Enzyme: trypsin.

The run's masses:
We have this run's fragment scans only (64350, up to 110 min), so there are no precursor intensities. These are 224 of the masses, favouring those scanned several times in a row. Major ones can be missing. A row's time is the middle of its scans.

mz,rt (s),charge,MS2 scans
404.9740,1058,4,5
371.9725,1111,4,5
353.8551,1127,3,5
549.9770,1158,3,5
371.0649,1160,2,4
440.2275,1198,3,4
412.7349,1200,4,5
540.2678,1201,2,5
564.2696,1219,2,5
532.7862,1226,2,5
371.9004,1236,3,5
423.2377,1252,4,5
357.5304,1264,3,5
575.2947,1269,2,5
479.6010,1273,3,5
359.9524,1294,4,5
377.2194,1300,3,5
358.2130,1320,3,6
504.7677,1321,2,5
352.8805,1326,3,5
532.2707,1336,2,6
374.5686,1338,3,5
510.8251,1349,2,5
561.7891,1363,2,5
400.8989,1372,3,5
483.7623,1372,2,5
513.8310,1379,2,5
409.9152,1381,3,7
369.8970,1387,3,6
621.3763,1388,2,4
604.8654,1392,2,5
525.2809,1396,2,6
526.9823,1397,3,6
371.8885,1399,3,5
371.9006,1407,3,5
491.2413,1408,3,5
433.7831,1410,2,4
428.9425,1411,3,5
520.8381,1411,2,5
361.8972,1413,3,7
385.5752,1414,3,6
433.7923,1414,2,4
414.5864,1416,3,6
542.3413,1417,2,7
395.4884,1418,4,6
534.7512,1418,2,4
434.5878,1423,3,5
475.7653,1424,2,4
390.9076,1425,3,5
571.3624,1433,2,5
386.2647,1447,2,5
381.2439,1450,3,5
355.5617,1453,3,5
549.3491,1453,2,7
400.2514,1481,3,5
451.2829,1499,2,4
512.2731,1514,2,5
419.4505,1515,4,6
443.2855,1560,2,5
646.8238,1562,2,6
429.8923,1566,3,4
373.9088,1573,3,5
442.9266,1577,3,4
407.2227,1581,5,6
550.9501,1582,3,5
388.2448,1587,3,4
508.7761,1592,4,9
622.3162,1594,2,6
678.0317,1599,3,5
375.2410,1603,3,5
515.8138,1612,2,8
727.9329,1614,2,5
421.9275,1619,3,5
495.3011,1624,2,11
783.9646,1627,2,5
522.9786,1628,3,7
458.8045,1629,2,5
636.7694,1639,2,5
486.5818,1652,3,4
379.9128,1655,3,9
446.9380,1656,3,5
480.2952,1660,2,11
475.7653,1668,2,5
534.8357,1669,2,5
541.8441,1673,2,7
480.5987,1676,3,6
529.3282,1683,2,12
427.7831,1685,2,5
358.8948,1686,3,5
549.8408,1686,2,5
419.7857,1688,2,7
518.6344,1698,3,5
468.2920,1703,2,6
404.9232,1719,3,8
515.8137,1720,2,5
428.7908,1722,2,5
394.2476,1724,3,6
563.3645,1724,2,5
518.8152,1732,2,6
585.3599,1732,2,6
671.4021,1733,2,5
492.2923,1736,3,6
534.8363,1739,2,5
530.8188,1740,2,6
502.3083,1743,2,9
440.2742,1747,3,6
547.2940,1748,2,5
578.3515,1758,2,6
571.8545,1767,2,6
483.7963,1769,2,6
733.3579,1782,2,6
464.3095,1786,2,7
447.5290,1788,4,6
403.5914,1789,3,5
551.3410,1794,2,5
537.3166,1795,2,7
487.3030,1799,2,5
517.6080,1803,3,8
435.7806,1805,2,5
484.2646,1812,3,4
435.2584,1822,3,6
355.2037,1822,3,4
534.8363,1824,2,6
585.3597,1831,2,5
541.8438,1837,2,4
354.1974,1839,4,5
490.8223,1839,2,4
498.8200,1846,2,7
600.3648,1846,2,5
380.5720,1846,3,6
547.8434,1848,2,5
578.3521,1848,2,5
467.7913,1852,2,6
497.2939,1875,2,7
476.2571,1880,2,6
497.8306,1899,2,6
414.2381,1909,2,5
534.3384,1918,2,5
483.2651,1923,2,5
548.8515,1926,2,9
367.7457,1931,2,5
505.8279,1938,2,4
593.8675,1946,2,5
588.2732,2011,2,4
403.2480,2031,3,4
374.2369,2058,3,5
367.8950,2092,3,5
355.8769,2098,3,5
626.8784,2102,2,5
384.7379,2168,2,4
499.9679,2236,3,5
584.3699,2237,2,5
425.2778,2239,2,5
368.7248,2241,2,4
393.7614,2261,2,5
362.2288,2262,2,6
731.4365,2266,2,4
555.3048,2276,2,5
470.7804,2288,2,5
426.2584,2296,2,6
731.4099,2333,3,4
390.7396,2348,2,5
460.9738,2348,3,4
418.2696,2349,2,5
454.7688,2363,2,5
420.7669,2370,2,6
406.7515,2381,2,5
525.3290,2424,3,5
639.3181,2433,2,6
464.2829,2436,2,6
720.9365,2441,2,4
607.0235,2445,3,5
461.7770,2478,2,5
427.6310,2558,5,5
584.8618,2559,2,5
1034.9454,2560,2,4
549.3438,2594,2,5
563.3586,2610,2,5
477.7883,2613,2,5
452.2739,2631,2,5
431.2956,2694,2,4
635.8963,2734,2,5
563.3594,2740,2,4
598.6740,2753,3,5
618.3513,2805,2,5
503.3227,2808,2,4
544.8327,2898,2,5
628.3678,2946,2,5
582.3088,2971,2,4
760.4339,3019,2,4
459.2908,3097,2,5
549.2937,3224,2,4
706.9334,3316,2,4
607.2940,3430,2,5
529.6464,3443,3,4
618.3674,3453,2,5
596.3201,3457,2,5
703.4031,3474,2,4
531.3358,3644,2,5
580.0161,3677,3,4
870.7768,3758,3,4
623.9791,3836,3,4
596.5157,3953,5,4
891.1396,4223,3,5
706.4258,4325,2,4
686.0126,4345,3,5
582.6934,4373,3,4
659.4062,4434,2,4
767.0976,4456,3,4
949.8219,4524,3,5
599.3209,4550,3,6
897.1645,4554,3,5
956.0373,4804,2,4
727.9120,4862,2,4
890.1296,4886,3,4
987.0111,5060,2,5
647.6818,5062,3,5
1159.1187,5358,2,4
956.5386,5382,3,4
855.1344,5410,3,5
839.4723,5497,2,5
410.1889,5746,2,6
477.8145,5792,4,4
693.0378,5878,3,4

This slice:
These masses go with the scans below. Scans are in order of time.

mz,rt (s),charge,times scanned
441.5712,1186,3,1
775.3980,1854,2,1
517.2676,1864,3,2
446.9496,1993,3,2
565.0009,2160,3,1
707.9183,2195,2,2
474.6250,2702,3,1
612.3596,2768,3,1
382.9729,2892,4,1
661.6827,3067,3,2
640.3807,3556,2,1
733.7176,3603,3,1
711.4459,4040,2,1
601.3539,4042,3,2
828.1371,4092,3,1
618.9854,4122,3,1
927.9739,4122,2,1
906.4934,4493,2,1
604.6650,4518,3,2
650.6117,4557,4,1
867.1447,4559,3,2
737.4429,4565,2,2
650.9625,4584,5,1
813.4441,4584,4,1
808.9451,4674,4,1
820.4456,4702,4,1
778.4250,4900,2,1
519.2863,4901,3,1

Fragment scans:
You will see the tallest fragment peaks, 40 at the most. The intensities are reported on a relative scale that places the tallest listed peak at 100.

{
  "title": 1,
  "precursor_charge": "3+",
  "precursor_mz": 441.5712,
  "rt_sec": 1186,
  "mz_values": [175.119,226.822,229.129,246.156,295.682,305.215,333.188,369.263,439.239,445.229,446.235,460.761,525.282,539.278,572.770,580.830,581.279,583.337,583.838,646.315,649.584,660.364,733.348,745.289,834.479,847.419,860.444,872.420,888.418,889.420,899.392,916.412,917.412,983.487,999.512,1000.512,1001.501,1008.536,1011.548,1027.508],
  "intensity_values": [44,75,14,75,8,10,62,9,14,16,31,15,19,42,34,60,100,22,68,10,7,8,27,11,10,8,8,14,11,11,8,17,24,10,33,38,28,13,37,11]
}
Ions assigned:
y1	175.119
y2-NH3	229.129
y2	246.156
b2 2+	295.682
tag ion	305.215
b5 2+	439.239
y8 2+	445.229
y4	446.235
b7 2+	539.278
y6	646.315
b3-NH3	660.364
y7	733.348
b5-NH3	860.444
y8-NH3	872.420
Rank 1: (tmtpro)-ERSAEAEAR, probability 99%

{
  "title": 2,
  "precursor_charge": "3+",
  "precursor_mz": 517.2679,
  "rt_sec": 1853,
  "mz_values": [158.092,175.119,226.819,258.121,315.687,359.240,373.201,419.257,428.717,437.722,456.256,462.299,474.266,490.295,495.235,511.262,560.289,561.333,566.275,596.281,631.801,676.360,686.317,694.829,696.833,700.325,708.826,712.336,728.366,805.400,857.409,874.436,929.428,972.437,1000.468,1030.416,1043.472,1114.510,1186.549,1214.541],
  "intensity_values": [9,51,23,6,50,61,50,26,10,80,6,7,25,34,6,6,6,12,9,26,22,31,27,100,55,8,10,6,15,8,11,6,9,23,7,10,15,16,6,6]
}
Ions assigned:
y1-NH3	158.092
y1	175.119
y5 2+	315.687
y3	359.240
y6 2+	373.201
b1	419.257
y7-H2O 2+	428.717
y7 2+	437.722
y4-H2O	456.256
a2	462.299
y4	474.266
b2	490.295
y8 2+	495.235
parent-H2O 3+	511.262
b3	561.333
y10 2+	566.275
b8 2+	596.281
b9 2+	631.801
b4	676.360
y6-NH3	728.366
b5	805.400
y7-NH3	857.409
y7	874.436
y8-NH3	972.437
y9-NH3	1043.472
y10-NH3	1114.510
Rank 1: (tmtpro)-NAADEDRDALR, probability 99%

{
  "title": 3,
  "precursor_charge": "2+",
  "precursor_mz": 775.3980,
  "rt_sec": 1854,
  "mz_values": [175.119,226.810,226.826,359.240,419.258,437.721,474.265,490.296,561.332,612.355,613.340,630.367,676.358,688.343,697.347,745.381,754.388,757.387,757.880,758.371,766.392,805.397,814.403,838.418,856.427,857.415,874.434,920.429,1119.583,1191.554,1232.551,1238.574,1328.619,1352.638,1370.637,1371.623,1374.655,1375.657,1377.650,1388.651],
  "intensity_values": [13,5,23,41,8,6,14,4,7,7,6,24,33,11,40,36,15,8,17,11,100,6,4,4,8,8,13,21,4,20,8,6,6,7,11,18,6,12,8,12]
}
The same neutral mass as scan 2, at another charge and at about the same time. The peaks in common include that scan's b3, b4, b5, y1, y3, y4, y7 and y7 2+.
Ions assigned:
y1	175.119
y3	359.240
b1	419.258
y7 2+	437.721
y4	474.265
b2	490.296
b3	561.332
y5-H2O	612.355
y5-NH3	613.340
y5	630.367
b4	676.358
b10 2+	688.343
parent-H2O 2+	766.392
b5	805.397
y7-H2O	856.427
y7-NH3	857.415
y7	874.434
b6	920.429
b8	1191.554
b10	1375.657
Rank 1: (tmtpro)-NAADEDRDALR, probability 99%

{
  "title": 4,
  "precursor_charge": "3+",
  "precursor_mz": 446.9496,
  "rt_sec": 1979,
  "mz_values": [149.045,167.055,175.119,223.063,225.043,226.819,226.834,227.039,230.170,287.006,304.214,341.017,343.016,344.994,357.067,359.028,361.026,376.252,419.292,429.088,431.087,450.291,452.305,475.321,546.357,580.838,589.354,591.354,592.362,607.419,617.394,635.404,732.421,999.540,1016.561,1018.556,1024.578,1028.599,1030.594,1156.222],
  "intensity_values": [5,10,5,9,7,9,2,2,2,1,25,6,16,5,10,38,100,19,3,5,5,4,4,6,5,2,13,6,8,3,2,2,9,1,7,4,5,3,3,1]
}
Ions assigned:
y1	175.119
y2 2+	304.214
b1	376.252
y2	607.419
b4	617.394
b5	732.421
Rank 1: (tmtpro)-AGAIDK(tmtpro)R, probability 35% or (tmtpro)-AGALDK(tmtpro)R, probability 35% or (tmtpro)-AGLK(tmtpro)GER, probability 20%

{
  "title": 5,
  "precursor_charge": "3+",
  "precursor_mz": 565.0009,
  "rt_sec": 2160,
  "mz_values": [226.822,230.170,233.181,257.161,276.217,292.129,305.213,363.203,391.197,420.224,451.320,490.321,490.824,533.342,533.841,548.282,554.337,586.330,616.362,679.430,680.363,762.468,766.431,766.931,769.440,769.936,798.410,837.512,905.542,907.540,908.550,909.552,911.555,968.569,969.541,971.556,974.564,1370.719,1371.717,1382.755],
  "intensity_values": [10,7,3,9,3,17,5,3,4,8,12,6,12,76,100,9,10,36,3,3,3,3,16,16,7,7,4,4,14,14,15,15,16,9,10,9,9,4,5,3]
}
Ions assigned:
tag ion	305.213
y8-NH3 2+	391.197
b5 2+	554.337
y6	586.330
y8	798.410
Rank 1: (tmtpro)-SK(tmtpro)APN(deam)SPVAGR, probability 30%

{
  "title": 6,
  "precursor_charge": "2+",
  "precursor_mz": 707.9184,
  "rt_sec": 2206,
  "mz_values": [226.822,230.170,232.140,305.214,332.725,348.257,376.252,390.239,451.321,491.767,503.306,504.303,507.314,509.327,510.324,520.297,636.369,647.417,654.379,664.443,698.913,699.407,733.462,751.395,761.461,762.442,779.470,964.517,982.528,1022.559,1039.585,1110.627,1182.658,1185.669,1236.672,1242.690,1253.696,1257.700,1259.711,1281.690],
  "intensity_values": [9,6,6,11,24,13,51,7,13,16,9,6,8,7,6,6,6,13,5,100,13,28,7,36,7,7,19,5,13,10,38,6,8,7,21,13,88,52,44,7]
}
Ions assigned:
tag ion	305.214
a1	348.257
b1	376.252
y4 2+	390.239
y1	451.321
y6 2+	520.297
b3	636.369
y3-NH3	647.417
y3	664.443
parent-H2O 2+	698.913
parent-NH3 2+	699.407
b4	751.395
y4-H2O	761.461
y4-NH3	762.442
y4	779.470
b6	964.517
y6-NH3	1022.559
y6	1039.585
Rank 1: (tmtpro)-APYN(deam)GRK(tmtpro), probability 95%

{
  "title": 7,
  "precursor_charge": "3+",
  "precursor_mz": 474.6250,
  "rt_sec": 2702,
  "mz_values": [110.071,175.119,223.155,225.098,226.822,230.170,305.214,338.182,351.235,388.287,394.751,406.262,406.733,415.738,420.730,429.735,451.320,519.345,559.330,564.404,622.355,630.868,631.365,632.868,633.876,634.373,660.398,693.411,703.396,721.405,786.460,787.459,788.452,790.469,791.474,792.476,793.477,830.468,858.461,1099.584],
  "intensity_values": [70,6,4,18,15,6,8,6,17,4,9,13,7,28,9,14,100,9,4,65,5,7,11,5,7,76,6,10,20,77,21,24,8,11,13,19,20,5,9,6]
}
Ions assigned:
Imm-H	110.071
int(SH)	225.098
tag ion	305.214
int(SHI)	338.182
y3 2+	351.235
y4 2+	394.751
b1	406.262
b5-H2O 2+	420.730
b5 2+	429.735
y1	451.320
b2	519.345
y2	564.404
b3	634.373
a4	693.411
b4-H2O	703.396
b4	721.405
a5	830.468
b5	858.461
Rank 1: (tmtpro)-TIDSHIK(tmtpro), probability 99%

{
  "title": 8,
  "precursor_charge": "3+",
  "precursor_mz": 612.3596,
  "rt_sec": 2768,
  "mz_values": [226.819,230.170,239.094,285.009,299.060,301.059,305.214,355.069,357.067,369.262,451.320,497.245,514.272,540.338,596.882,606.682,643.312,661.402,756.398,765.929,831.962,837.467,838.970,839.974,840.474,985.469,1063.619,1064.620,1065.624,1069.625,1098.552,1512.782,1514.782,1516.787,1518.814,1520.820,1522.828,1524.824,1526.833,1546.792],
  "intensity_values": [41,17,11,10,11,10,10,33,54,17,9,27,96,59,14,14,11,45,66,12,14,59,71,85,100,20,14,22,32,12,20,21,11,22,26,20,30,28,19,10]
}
Ions assigned:
tag ion	305.214
b1 2+	369.262
y4-NH3	497.245
y4	514.272
b4 2+	540.338
b5 2+	596.882
parent-NH3 3+	606.682
y5	643.312
b6 2+	661.402
y6	756.398
y8	985.469
y9	1098.552
Rank 1: (tmtpro)-K(tmtpro)INDIEPQNR, probability 99%

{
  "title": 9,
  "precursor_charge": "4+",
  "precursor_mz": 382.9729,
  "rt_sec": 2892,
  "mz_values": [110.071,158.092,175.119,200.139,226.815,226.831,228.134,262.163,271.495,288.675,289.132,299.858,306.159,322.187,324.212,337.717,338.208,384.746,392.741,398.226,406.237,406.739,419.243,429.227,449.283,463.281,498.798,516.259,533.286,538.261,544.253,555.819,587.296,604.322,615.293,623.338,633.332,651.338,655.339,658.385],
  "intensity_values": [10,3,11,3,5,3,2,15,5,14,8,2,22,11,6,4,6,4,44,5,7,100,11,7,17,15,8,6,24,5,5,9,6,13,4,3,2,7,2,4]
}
Ions assigned:
Imm-H	110.071
y1-NH3	158.092
y1	175.119
int(NI-CO)	200.139
int(NI)	228.134
b4 3+	271.495
b2 2+	288.675
y2-NH3	289.132
y2	306.159
int(HLA)	322.187
b3 2+	338.208
b4-NH3 2+	398.226
b4 2+	406.739
y3	419.243
b5 2+	463.281
b6 2+	498.798
y4-NH3	516.259
y4	533.286
b7 2+	555.819
y5-NH3	587.296
y5	604.322
b3-NH3	658.385
Rank 1: (tmtpro)-DRVHLANIMR, probability 99%

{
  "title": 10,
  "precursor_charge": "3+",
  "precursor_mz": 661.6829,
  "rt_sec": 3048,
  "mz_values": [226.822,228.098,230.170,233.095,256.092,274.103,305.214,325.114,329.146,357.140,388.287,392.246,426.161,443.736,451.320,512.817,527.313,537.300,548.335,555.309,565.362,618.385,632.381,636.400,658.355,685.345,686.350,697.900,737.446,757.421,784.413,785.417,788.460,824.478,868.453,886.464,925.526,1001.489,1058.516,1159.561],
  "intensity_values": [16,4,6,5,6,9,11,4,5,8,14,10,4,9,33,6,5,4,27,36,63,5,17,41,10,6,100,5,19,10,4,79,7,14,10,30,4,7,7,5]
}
Ions assigned:
int(TN(deam)G-H2O)	256.092
int(TN(deam)G)	274.103
tag ion	305.214
b1	392.246
y1	451.320
a2	527.313
b2-H2O	537.300
y2-NH3	548.335
b2	555.309
y2	565.362
y3-H2O	618.385
y3	636.400
a3	658.355
b3	686.350
y4	737.446
a4	757.421
b4	785.417
y5	824.478
b5-H2O	868.453
b5	886.464
y6	925.526
b6	1001.489
b7	1058.516
b8	1159.561
Rank 1: (tmtpro)-SYMVTN(deam)GTSTANK(tmtpro), probability 99%

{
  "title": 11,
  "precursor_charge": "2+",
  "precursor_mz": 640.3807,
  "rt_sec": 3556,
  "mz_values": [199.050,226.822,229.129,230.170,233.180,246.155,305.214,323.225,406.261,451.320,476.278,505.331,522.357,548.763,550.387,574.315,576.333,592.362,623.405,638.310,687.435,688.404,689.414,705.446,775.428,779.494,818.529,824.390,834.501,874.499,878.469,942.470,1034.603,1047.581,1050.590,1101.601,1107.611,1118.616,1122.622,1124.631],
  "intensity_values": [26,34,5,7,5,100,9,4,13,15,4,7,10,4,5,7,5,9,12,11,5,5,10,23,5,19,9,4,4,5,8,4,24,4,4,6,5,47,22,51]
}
Ions assigned:
y2-NH3	229.129
y2	246.155
tag ion	305.214
b1	406.261
b2	505.331
b3	592.362
b4-H2O	687.435
y6	688.404
b4	705.446
y7	775.428
b5	818.529
y8	874.499
b7	1034.603
Rank 1: (tmtpro)-TVSLITDAR, probability 99%

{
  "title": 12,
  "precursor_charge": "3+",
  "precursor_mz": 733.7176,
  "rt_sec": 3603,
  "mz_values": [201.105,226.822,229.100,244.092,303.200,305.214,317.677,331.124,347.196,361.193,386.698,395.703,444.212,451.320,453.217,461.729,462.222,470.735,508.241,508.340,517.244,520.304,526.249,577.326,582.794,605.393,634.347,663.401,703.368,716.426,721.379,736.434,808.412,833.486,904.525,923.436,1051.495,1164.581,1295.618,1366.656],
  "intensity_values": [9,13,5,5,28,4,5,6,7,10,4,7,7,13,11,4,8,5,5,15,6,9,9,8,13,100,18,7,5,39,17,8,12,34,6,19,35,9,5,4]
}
Ions assigned:
int(PM-CO)	201.105
int(PM)	229.100
int(DQ)	244.092
y3 2+	303.200
tag ion	305.214
int(SDQ)	331.124
y1	451.320
y2	508.340
b3	520.304
b4	577.326
y3	605.393
b5	634.347
b6-H2O	703.368
b6	721.379
y4	736.434
b7	808.412
y5	833.486
y6	904.525
b8	923.436
b9	1051.495
b10	1164.581
b11	1295.618
b12	1366.656
Rank 1: (tmtpro)-GGTGGSSDQIMAPMPGK(tmtpro), probability 95%

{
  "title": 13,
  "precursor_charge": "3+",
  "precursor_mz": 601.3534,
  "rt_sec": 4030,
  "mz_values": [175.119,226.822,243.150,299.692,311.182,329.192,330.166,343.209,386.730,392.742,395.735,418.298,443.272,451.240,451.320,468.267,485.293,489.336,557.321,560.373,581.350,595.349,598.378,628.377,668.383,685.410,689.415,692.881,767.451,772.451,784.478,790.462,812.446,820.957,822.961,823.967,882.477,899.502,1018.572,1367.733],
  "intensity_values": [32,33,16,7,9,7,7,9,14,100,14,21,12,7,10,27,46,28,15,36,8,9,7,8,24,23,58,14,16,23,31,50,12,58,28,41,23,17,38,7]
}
Ions assigned:
y1	175.119
y4 2+	243.150
y5 2+	299.692
int(PGR)	311.182
int(TID)	330.166
y6 2+	343.209
y7 2+	392.742
b1	418.298
y4-NH3	468.267
y4	485.293
b2	489.336
y10 2+	557.321
b3	560.373
y5-NH3	581.350
parent-H2O 3+	595.349
y5	598.378
y6-NH3	668.383
y6	685.410
b4	689.415
y13 2+	692.881
y7-NH3	767.451
b5-H2O	772.451
y7	784.478
b5	790.462
y8-NH3	882.477
y8	899.502
b7	1018.572
y13-NH3	1367.733
Rank 1: (tmtpro)-LAAETIDVSLPGRR, probability 99%

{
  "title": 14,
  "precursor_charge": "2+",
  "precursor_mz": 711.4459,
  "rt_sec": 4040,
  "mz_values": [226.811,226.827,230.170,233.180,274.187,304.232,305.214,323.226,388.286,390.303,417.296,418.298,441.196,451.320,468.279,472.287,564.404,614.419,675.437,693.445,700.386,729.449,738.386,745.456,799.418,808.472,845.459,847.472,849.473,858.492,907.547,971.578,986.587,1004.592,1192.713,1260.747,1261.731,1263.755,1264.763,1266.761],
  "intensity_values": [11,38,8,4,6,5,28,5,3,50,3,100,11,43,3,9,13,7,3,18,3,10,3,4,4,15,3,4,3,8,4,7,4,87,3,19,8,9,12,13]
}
Ions assigned:
tag ion	305.214
a1	390.303
b1	418.298
int(PVDE)	441.196
y1	451.320
y2	564.404
b3	614.419
y3-H2O	675.437
y3	693.445
b4	729.449
y4	808.472
b5	858.492
y5	907.547
b6	971.578
y6-H2O	986.587
y6	1004.592
Rank 1: (tmtpro)-IPVDEIK(tmtpro), probability 99%

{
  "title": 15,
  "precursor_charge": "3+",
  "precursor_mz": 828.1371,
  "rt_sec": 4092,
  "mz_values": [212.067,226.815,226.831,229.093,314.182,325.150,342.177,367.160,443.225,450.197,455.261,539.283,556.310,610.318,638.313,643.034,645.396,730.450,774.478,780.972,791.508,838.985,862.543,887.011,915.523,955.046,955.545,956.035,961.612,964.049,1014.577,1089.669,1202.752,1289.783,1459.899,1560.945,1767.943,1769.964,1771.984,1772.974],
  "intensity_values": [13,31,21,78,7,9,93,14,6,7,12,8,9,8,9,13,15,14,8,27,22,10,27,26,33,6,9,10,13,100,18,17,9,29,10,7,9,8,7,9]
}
Ions assigned:
b2-NH3	212.067
b2	229.093
a3	314.182
b3-NH3	325.150
b3	342.177
int(PGPD)	367.160
b4	455.261
b5-NH3	539.283
b5	556.310
y9 2+	645.396
y11 2+	730.450
y4-NH3	774.478
y12 2+	780.972
y4	791.508
y5	862.543
y14 2+	887.011
y15 2+	915.523
y16-H2O 2+	955.046
y16-NH3 2+	955.545
y6	961.612
y16 2+	964.049
y17 2+	1014.577
y7	1089.669
y8	1202.752
y9	1289.783
y11	1459.899
y12	1560.945
Rank 1: NNLLTPGPDTGISLQVAPSK(tmtpro)R, probability 99%

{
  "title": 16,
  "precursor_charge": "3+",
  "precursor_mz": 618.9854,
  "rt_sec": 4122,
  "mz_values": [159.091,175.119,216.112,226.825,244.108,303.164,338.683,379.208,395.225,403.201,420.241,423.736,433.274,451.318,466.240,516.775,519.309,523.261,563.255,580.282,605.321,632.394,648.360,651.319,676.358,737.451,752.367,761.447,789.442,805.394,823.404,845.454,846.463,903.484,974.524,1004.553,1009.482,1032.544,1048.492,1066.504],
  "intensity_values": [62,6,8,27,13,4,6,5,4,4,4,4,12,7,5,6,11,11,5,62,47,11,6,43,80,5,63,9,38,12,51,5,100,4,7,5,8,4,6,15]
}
Ions assigned:
Imm-W	159.091
y1	175.119
int(GW-CO)	216.112
int(GW)	244.108
y3	379.208
y9-H2O 2+	403.201
b1	433.274
y4	466.240
y5	523.261
y6-NH3	563.255
y6	580.282
b3	605.321
a4	648.360
y7	651.319
b4	676.358
y8	752.367
a5	761.447
b5	789.442
y9-H2O	805.394
y9	823.404
b6	846.463
a7	1004.553
y10	1009.482
b7	1032.544
y11-H2O	1048.492
y11	1066.504
Rank 1: (tmtpro)-QGN(deam)ALGWATAGGSGFR, probability 95%

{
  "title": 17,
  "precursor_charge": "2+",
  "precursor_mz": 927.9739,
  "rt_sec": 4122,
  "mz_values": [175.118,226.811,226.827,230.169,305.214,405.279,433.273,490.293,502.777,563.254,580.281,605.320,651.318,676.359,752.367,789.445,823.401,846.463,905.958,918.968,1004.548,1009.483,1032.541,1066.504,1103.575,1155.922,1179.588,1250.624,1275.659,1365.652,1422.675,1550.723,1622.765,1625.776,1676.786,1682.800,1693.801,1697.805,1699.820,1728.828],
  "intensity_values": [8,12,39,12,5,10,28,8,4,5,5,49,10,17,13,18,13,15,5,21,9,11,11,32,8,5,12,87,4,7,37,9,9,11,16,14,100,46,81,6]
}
Same neutral mass as scan 16, at another charge and at about the same time. The peaks in common include scan 16's b7, y1, y6, y7, y8, y9, y10 and y11.
Ions assigned:
y1	175.118
tag ion	305.214
a1	405.279
b1	433.273
b2	490.293
y6-NH3	563.254
y6	580.281
b3	605.320
y7	651.318
b4	676.359
y8	752.367
b5	789.445
y9	823.401
b6	846.463
parent-H2O 2+	918.968
a7	1004.548
y10	1009.483
b7	1032.541
y11	1066.504
b8	1103.575
y12	1179.588
y13	1250.624
b10	1275.659
y14	1365.652
y15	1422.675
Rank 1: (tmtpro)-QGN(deam)ALGWATAGGSGFR, probability 99%

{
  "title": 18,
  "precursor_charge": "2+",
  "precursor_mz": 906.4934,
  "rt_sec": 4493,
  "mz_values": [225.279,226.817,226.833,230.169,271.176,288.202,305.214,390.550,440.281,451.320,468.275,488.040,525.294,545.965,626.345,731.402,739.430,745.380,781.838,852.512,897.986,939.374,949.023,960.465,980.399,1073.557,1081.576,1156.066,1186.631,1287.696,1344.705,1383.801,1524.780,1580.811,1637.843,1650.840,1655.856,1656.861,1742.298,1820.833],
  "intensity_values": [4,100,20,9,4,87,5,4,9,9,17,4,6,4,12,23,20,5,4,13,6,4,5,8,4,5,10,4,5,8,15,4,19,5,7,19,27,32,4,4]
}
Ions assigned:
y2-NH3	271.176
y2	288.202
tag ion	305.214
a1	440.281
b1	468.275
b2	525.294
b3	626.345
y6	731.402
b4	739.430
b5	852.512
parent-NH3 2+	897.986
y8	960.465
y9	1073.557
b7	1081.576
y10	1186.631
y11	1287.696
y12	1344.705
b11	1524.780
b12	1637.843
Rank 1: (tmtpro)-YGTILNDNTLDIR, probability 70% or (tmtpro)-YGTIINDNTLDIR, probability 30%
Mass alone cannot separate the I and L versions.

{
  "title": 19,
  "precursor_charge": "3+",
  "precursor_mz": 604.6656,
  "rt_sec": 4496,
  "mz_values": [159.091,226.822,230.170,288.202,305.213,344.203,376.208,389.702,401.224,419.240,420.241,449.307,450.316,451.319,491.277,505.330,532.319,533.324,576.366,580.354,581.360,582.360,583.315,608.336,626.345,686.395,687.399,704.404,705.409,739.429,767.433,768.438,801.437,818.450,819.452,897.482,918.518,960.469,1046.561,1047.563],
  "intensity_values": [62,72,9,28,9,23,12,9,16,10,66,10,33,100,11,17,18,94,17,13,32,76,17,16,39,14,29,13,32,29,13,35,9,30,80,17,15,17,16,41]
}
Ions assigned:
y2	288.202
tag ion	305.213
b3-H2O	608.336
b3	626.345
b4	739.429
y8	960.469
Rank 1: (tmtpro)-YGTILNDNTLDIR, probability 65% or (tmtpro)-YGTIINDNTLDIR, probability 25%
Mass alone cannot separate the I and L versions.

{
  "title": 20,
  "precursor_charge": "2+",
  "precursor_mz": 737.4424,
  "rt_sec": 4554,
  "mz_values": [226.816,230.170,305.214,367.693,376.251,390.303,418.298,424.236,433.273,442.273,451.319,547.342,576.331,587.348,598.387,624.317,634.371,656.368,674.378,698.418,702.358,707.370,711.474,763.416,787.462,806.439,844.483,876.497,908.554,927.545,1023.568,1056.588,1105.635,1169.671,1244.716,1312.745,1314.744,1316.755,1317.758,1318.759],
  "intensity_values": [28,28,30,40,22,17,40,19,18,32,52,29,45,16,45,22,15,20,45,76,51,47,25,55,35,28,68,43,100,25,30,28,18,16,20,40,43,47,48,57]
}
Ions assigned:
tag ion	305.214
a1	390.303
b1	418.298
y1	451.319
b2	547.342
y2	598.387
b3	634.371
y3	711.474
b4	763.416
b5	876.497
y5	927.545
b6	1023.568
y6	1056.588
Rank 1: (tmtpro)-LESELFK(tmtpro), probability 50% or (tmtpro)-IESELFK(tmtpro), probability 50%
Mass alone cannot separate the I and L versions.
Likely co-fragmented peptide: (tmtpro)-AGPGSLGPVNM(ox)PIPVVIDR, 3+, precursor 737.08. Ions: b2 433.273, b4 587.348, b5 674.378, y6 698.418, b6 787.462, b7 844.483, y8 908.554

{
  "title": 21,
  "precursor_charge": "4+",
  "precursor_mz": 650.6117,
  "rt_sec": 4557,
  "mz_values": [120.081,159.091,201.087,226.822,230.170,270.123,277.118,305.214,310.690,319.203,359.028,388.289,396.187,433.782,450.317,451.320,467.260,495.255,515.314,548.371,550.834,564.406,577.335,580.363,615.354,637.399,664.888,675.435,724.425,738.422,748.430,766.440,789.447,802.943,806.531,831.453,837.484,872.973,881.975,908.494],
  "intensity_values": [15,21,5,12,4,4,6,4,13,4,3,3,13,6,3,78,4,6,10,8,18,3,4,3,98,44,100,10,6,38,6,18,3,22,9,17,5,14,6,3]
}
Ions assigned:
Imm-F	120.081
Imm-W	159.091
int(AE)	201.087
int(FE)	277.118
tag ion	305.214
y2-NH3 2+	310.690
y2 2+	319.203
b2 2+	433.782
y1	451.320
b3 2+	515.314
b4 2+	550.834
b5 2+	615.354
y2	637.399
b6 2+	664.888
b7 2+	738.422
y3-H2O	748.430
y3	766.440
b8 2+	802.943
b9 2+	831.453
y4	837.484
b10-H2O 2+	872.973
b10 2+	881.975
b11-H2O 2+	908.494
Rank 1: (tmtpro)-K(tmtpro)EYAEVFEGTAEWK(tmtpro), probability 99%

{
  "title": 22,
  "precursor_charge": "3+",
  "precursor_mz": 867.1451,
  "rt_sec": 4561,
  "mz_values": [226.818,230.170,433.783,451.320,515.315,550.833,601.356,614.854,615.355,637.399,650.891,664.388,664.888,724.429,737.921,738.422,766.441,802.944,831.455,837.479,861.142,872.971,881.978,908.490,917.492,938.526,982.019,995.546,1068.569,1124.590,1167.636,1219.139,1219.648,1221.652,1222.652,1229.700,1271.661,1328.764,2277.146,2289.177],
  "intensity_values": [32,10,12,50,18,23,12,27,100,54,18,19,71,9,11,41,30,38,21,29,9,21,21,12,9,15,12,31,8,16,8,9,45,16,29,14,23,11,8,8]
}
Same neutral mass as scan 21, in a different charge state and at about the same time. The peaks in common include that scan's b7 2+, b8 2+, b9 2+, b10 2+, y1, y2, y3 and y4.
Ions assigned:
b2 2+	433.783
y1	451.320
b3 2+	515.315
b4 2+	550.833
b5 2+	615.355
y2	637.399
b6 2+	664.888
b7 2+	738.422
y3	766.441
b8 2+	802.944
b9 2+	831.455
y4	837.479
parent-H2O 3+	861.142
b10-H2O 2+	872.971
b10 2+	881.978
b11-H2O 2+	908.490
b11 2+	917.492
y5	938.526
b12 2+	982.019
y6	995.546
y7	1124.590
b5	1229.700
y8	1271.661
b6	1328.764
Rank 1: (tmtpro)-K(tmtpro)EYAEVFEGTAEWK(tmtpro), probability 99%

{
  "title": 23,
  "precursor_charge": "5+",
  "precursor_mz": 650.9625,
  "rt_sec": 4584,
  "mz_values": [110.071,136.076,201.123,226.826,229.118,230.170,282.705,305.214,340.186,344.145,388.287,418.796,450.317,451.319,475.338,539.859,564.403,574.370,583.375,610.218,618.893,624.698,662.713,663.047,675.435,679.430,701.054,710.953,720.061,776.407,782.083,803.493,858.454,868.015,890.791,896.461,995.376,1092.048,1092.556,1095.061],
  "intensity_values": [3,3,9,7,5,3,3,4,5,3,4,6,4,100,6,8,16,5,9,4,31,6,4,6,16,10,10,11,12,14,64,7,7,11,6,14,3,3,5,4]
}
Ions assigned:
Imm-H	110.071
int(DI-CO)	201.123
int(DI)	229.118
y2 2+	282.705
tag ion	305.214
int(DID)	344.145
b2 2+	418.796
y1	451.319
b3 2+	475.338
b4 2+	539.859
y2	564.403
b5-H2O 2+	574.370
b5 2+	583.375
b6 2+	618.893
b12 3+	624.698
b13 3+	662.713
b13 3+ 13C	663.047
b7 2+	675.435
y3	679.430
b14 3+	701.054
b8 2+	710.953
b15 3+	720.061
b17 3+	782.083
b10 2+	803.493
b11 2+	868.015
b20 3+	896.461
Rank 1: (tmtpro)-K(tmtpro)VLESAIANAEHNDGADIDDLK(tmtpro), probability 99%

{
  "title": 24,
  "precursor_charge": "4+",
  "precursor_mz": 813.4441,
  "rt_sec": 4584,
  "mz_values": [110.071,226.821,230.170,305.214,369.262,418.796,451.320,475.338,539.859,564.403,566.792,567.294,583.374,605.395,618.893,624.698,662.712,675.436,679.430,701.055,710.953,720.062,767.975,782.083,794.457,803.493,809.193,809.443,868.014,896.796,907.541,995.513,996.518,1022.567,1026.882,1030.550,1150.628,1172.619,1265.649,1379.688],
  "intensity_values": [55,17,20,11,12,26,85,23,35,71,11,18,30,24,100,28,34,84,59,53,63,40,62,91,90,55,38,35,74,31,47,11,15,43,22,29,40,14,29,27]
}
Same neutral mass as scan 23, in a different charge state and at about the same time. The peaks in common include scan 23's b12 3+, b13 3+, b14 3+, b15 3+, b17 3+, y1, y2 and y3.
Ions assigned:
Imm-H	110.071
tag ion	305.214
b1 2+	369.262
b2 2+	418.796
y1	451.320
b3 2+	475.338
b4 2+	539.859
y2	564.403
b5 2+	583.374
b6 2+	618.893
b12 3+	624.698
b13 3+	662.712
b7 2+	675.436
y3	679.430
b14 3+	701.055
b8 2+	710.953
b15 3+	720.062
b9 2+	767.975
b17 3+	782.083
y4	794.457
b10 2+	803.493
parent-NH3 4+	809.193
parent-NH3 4+ 13C	809.443
b11 2+	868.014
y5	907.541
y6	1022.567
y8	1150.628
b17 2+	1172.619
y9	1265.649
y10	1379.688
Rank 1: (tmtpro)-K(tmtpro)VLESAIANAEHNDGADIDDLK(tmtpro), probability 90%

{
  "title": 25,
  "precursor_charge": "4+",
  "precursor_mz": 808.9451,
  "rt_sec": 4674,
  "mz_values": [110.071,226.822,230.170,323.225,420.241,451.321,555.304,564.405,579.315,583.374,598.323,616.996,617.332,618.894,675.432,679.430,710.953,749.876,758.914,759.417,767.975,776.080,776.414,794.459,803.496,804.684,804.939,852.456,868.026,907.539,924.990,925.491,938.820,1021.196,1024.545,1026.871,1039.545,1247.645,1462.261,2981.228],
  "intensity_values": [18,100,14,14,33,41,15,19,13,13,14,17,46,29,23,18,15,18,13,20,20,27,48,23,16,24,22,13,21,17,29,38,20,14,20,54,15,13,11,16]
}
Ions assigned:
Imm-H	110.071
y1	451.321
y2	564.405
b5 2+	583.374
b6 2+	618.894
b7 2+	675.432
y3	679.430
b8 2+	710.953
y11 2+	749.876
b9 2+	767.975
b17 3+	776.080
b17 3+ 13C	776.414
y4	794.459
b10 2+	803.496
parent-NH3 4+	804.684
parent-NH3 4+ 13C	804.939
b11 2+	868.026
y5	907.539
y9	1247.645
Rank 1: (tmtpro)-K(tmtpro)VLESAIANAEHND(-h2o)GADIDDLK(tmtpro), probability 45% or (tmtpro)-K(tmtpro)VLESAIANAEHNDGAD(-h2o)IDDLK(tmtpro), probability 45%
The site of the modification is ambiguous.

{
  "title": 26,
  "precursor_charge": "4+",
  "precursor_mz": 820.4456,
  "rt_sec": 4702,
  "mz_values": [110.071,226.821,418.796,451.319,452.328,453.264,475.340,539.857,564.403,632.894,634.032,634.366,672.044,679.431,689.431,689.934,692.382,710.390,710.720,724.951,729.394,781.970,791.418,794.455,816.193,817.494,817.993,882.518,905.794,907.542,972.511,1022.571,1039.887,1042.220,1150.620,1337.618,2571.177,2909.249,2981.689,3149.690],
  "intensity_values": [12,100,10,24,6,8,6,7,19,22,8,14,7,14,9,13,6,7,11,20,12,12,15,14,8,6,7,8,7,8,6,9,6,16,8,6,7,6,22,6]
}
Against scan 23, the neutral mass is about 27.98 Da heavier. Shared peaks include that scan's b2 2+, b3 2+, b4 2+, y1, y2 and y3. Shifted by that mass, divided by the ion's charge: scan 23's b6 2+ to 632.894, b7 2+ to 689.431, b8 2+ to 724.951, b10 2+ to 817.494, b12 3+ to 634.032.
Ions assigned:
Imm-H	110.071
b2 2+	418.796
y1	451.319
b3 2+	475.340
b4 2+	539.857
y2	564.403
b6 2+	632.894
b12 3+	634.032
b12 3+ 13C	634.366
b13 3+	672.044
y3	679.431
b7 2+	689.431
b7 2+ 13C	689.934
b14 3+	710.390
b14 3+ 13C	710.720
b8 2+	724.951
b15 3+	729.394
b9 2+	781.970
b17 3+	791.418
y4	794.455
parent-NH3 4+	816.193
b10 2+	817.494
b10 2+ 13C	817.993
b20 3+	905.794
y5	907.542
y6	1022.571
y8	1150.620
Rank 1: (tmtpro)-K(tmtpro)VLES(fo)AIANAEHNDGADIDDLK(tmtpro), probability 90%

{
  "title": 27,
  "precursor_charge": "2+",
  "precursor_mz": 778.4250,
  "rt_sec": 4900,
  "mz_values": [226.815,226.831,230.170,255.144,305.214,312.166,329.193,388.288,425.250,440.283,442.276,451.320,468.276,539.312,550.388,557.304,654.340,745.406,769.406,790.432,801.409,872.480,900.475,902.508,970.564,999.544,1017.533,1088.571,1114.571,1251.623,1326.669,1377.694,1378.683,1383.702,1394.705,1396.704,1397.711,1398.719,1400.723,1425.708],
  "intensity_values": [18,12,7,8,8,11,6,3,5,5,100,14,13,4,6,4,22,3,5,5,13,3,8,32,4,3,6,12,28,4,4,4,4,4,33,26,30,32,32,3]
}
Ions assigned:
y2-NH3	255.144
tag ion	305.214
y3-NH3	312.166
y3	329.193
y4-NH3	425.250
a1	440.283
y4	442.276
b1	468.276
b2	539.312
y5	557.304
b3	654.340
b4	801.409
a5	872.480
b5	900.475
y8	902.508
b6	999.544
y9	1017.533
y10	1088.571
b7	1114.571
Rank 1: (tmtpro)-YADFVVDLGPR, probability 99%

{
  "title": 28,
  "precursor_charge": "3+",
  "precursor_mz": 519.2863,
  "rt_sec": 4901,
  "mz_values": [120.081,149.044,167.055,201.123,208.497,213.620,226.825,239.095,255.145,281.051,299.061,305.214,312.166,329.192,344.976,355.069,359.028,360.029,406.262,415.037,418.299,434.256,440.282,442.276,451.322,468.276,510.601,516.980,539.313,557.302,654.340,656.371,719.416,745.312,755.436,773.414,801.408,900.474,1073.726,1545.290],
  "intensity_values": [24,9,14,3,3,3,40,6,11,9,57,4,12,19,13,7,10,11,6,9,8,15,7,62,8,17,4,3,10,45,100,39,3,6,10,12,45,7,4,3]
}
The same neutral mass as scan 27, at another charge and at about the same time. Shared peaks include scan 27's b1, b2, b3, b4, b5, y3, y4 and y5.
Ions assigned:
Imm-F	120.081
y2-NH3	255.145
tag ion	305.214
y3-NH3	312.166
y3	329.192
a1	440.282
y4	442.276
b1	468.276
b2	539.313
y5	557.302
b3	654.340
y6	656.371
y7	755.436
a4	773.414
b4	801.408
b5	900.474
Rank 1: (tmtpro)-YADFVVDLGPR, probability 99%

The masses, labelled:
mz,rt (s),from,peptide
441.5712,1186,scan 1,(tmtpro)-ERSAEAEAR
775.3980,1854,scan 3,(tmtpro)-NAADEDRDALR
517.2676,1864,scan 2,(tmtpro)-NAADEDRDALR
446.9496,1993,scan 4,(tmtpro)-AGAIDK(tmtpro)R (only a guess)
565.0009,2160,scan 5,(tmtpro)-SK(tmtpro)APN(deam)SPVAGR (only a guess)
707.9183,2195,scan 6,(tmtpro)-APYN(deam)GRK(tmtpro)
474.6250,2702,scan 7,(tmtpro)-TIDSHIK(tmtpro)
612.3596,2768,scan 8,(tmtpro)-K(tmtpro)INDIEPQNR
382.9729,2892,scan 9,(tmtpro)-DRVHLANIMR
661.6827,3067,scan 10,(tmtpro)-SYMVTN(deam)GTSTANK(tmtpro)
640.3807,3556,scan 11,(tmtpro)-TVSLITDAR
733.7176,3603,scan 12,(tmtpro)-GGTGGSSDQIMAPMPGK(tmtpro)
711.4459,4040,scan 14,(tmtpro)-IPVDEIK(tmtpro)
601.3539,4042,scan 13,(tmtpro)-LAAETIDVSLPGRR
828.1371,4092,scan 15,NNLLTPGPDTGISLQVAPSK(tmtpro)R
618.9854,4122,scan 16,(tmtpro)-QGN(deam)ALGWATAGGSGFR
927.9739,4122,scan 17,(tmtpro)-QGN(deam)ALGWATAGGSGFR
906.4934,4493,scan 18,(tmtpro)-YGTILNDNTLDIR (I or L uncertain)
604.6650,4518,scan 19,(tmtpro)-YGTILNDNTLDIR (I or L uncertain)
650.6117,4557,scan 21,(tmtpro)-K(tmtpro)EYAEVFEGTAEWK(tmtpro)
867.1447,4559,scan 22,(tmtpro)-K(tmtpro)EYAEVFEGTAEWK(tmtpro)
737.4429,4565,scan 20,(tmtpro)-LESELFK(tmtpro) (I or L uncertain)
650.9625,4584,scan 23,(tmtpro)-K(tmtpro)VLESAIANAEHNDGADIDDLK(tmtpro)
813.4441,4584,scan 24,(tmtpro)-K(tmtpro)VLESAIANAEHNDGADIDDLK(tmtpro)
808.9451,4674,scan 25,(tmtpro)-K(tmtpro)VLESAIANAEHND(-h2o)GADIDDLK(tmtpro) (site uncertain)
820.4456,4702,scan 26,(tmtpro)-K(tmtpro)VLES(fo)AIANAEHNDGADIDDLK(tmtpro)
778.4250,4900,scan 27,(tmtpro)-YADFVVDLGPR
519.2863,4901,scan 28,(tmtpro)-YADFVVDLGPR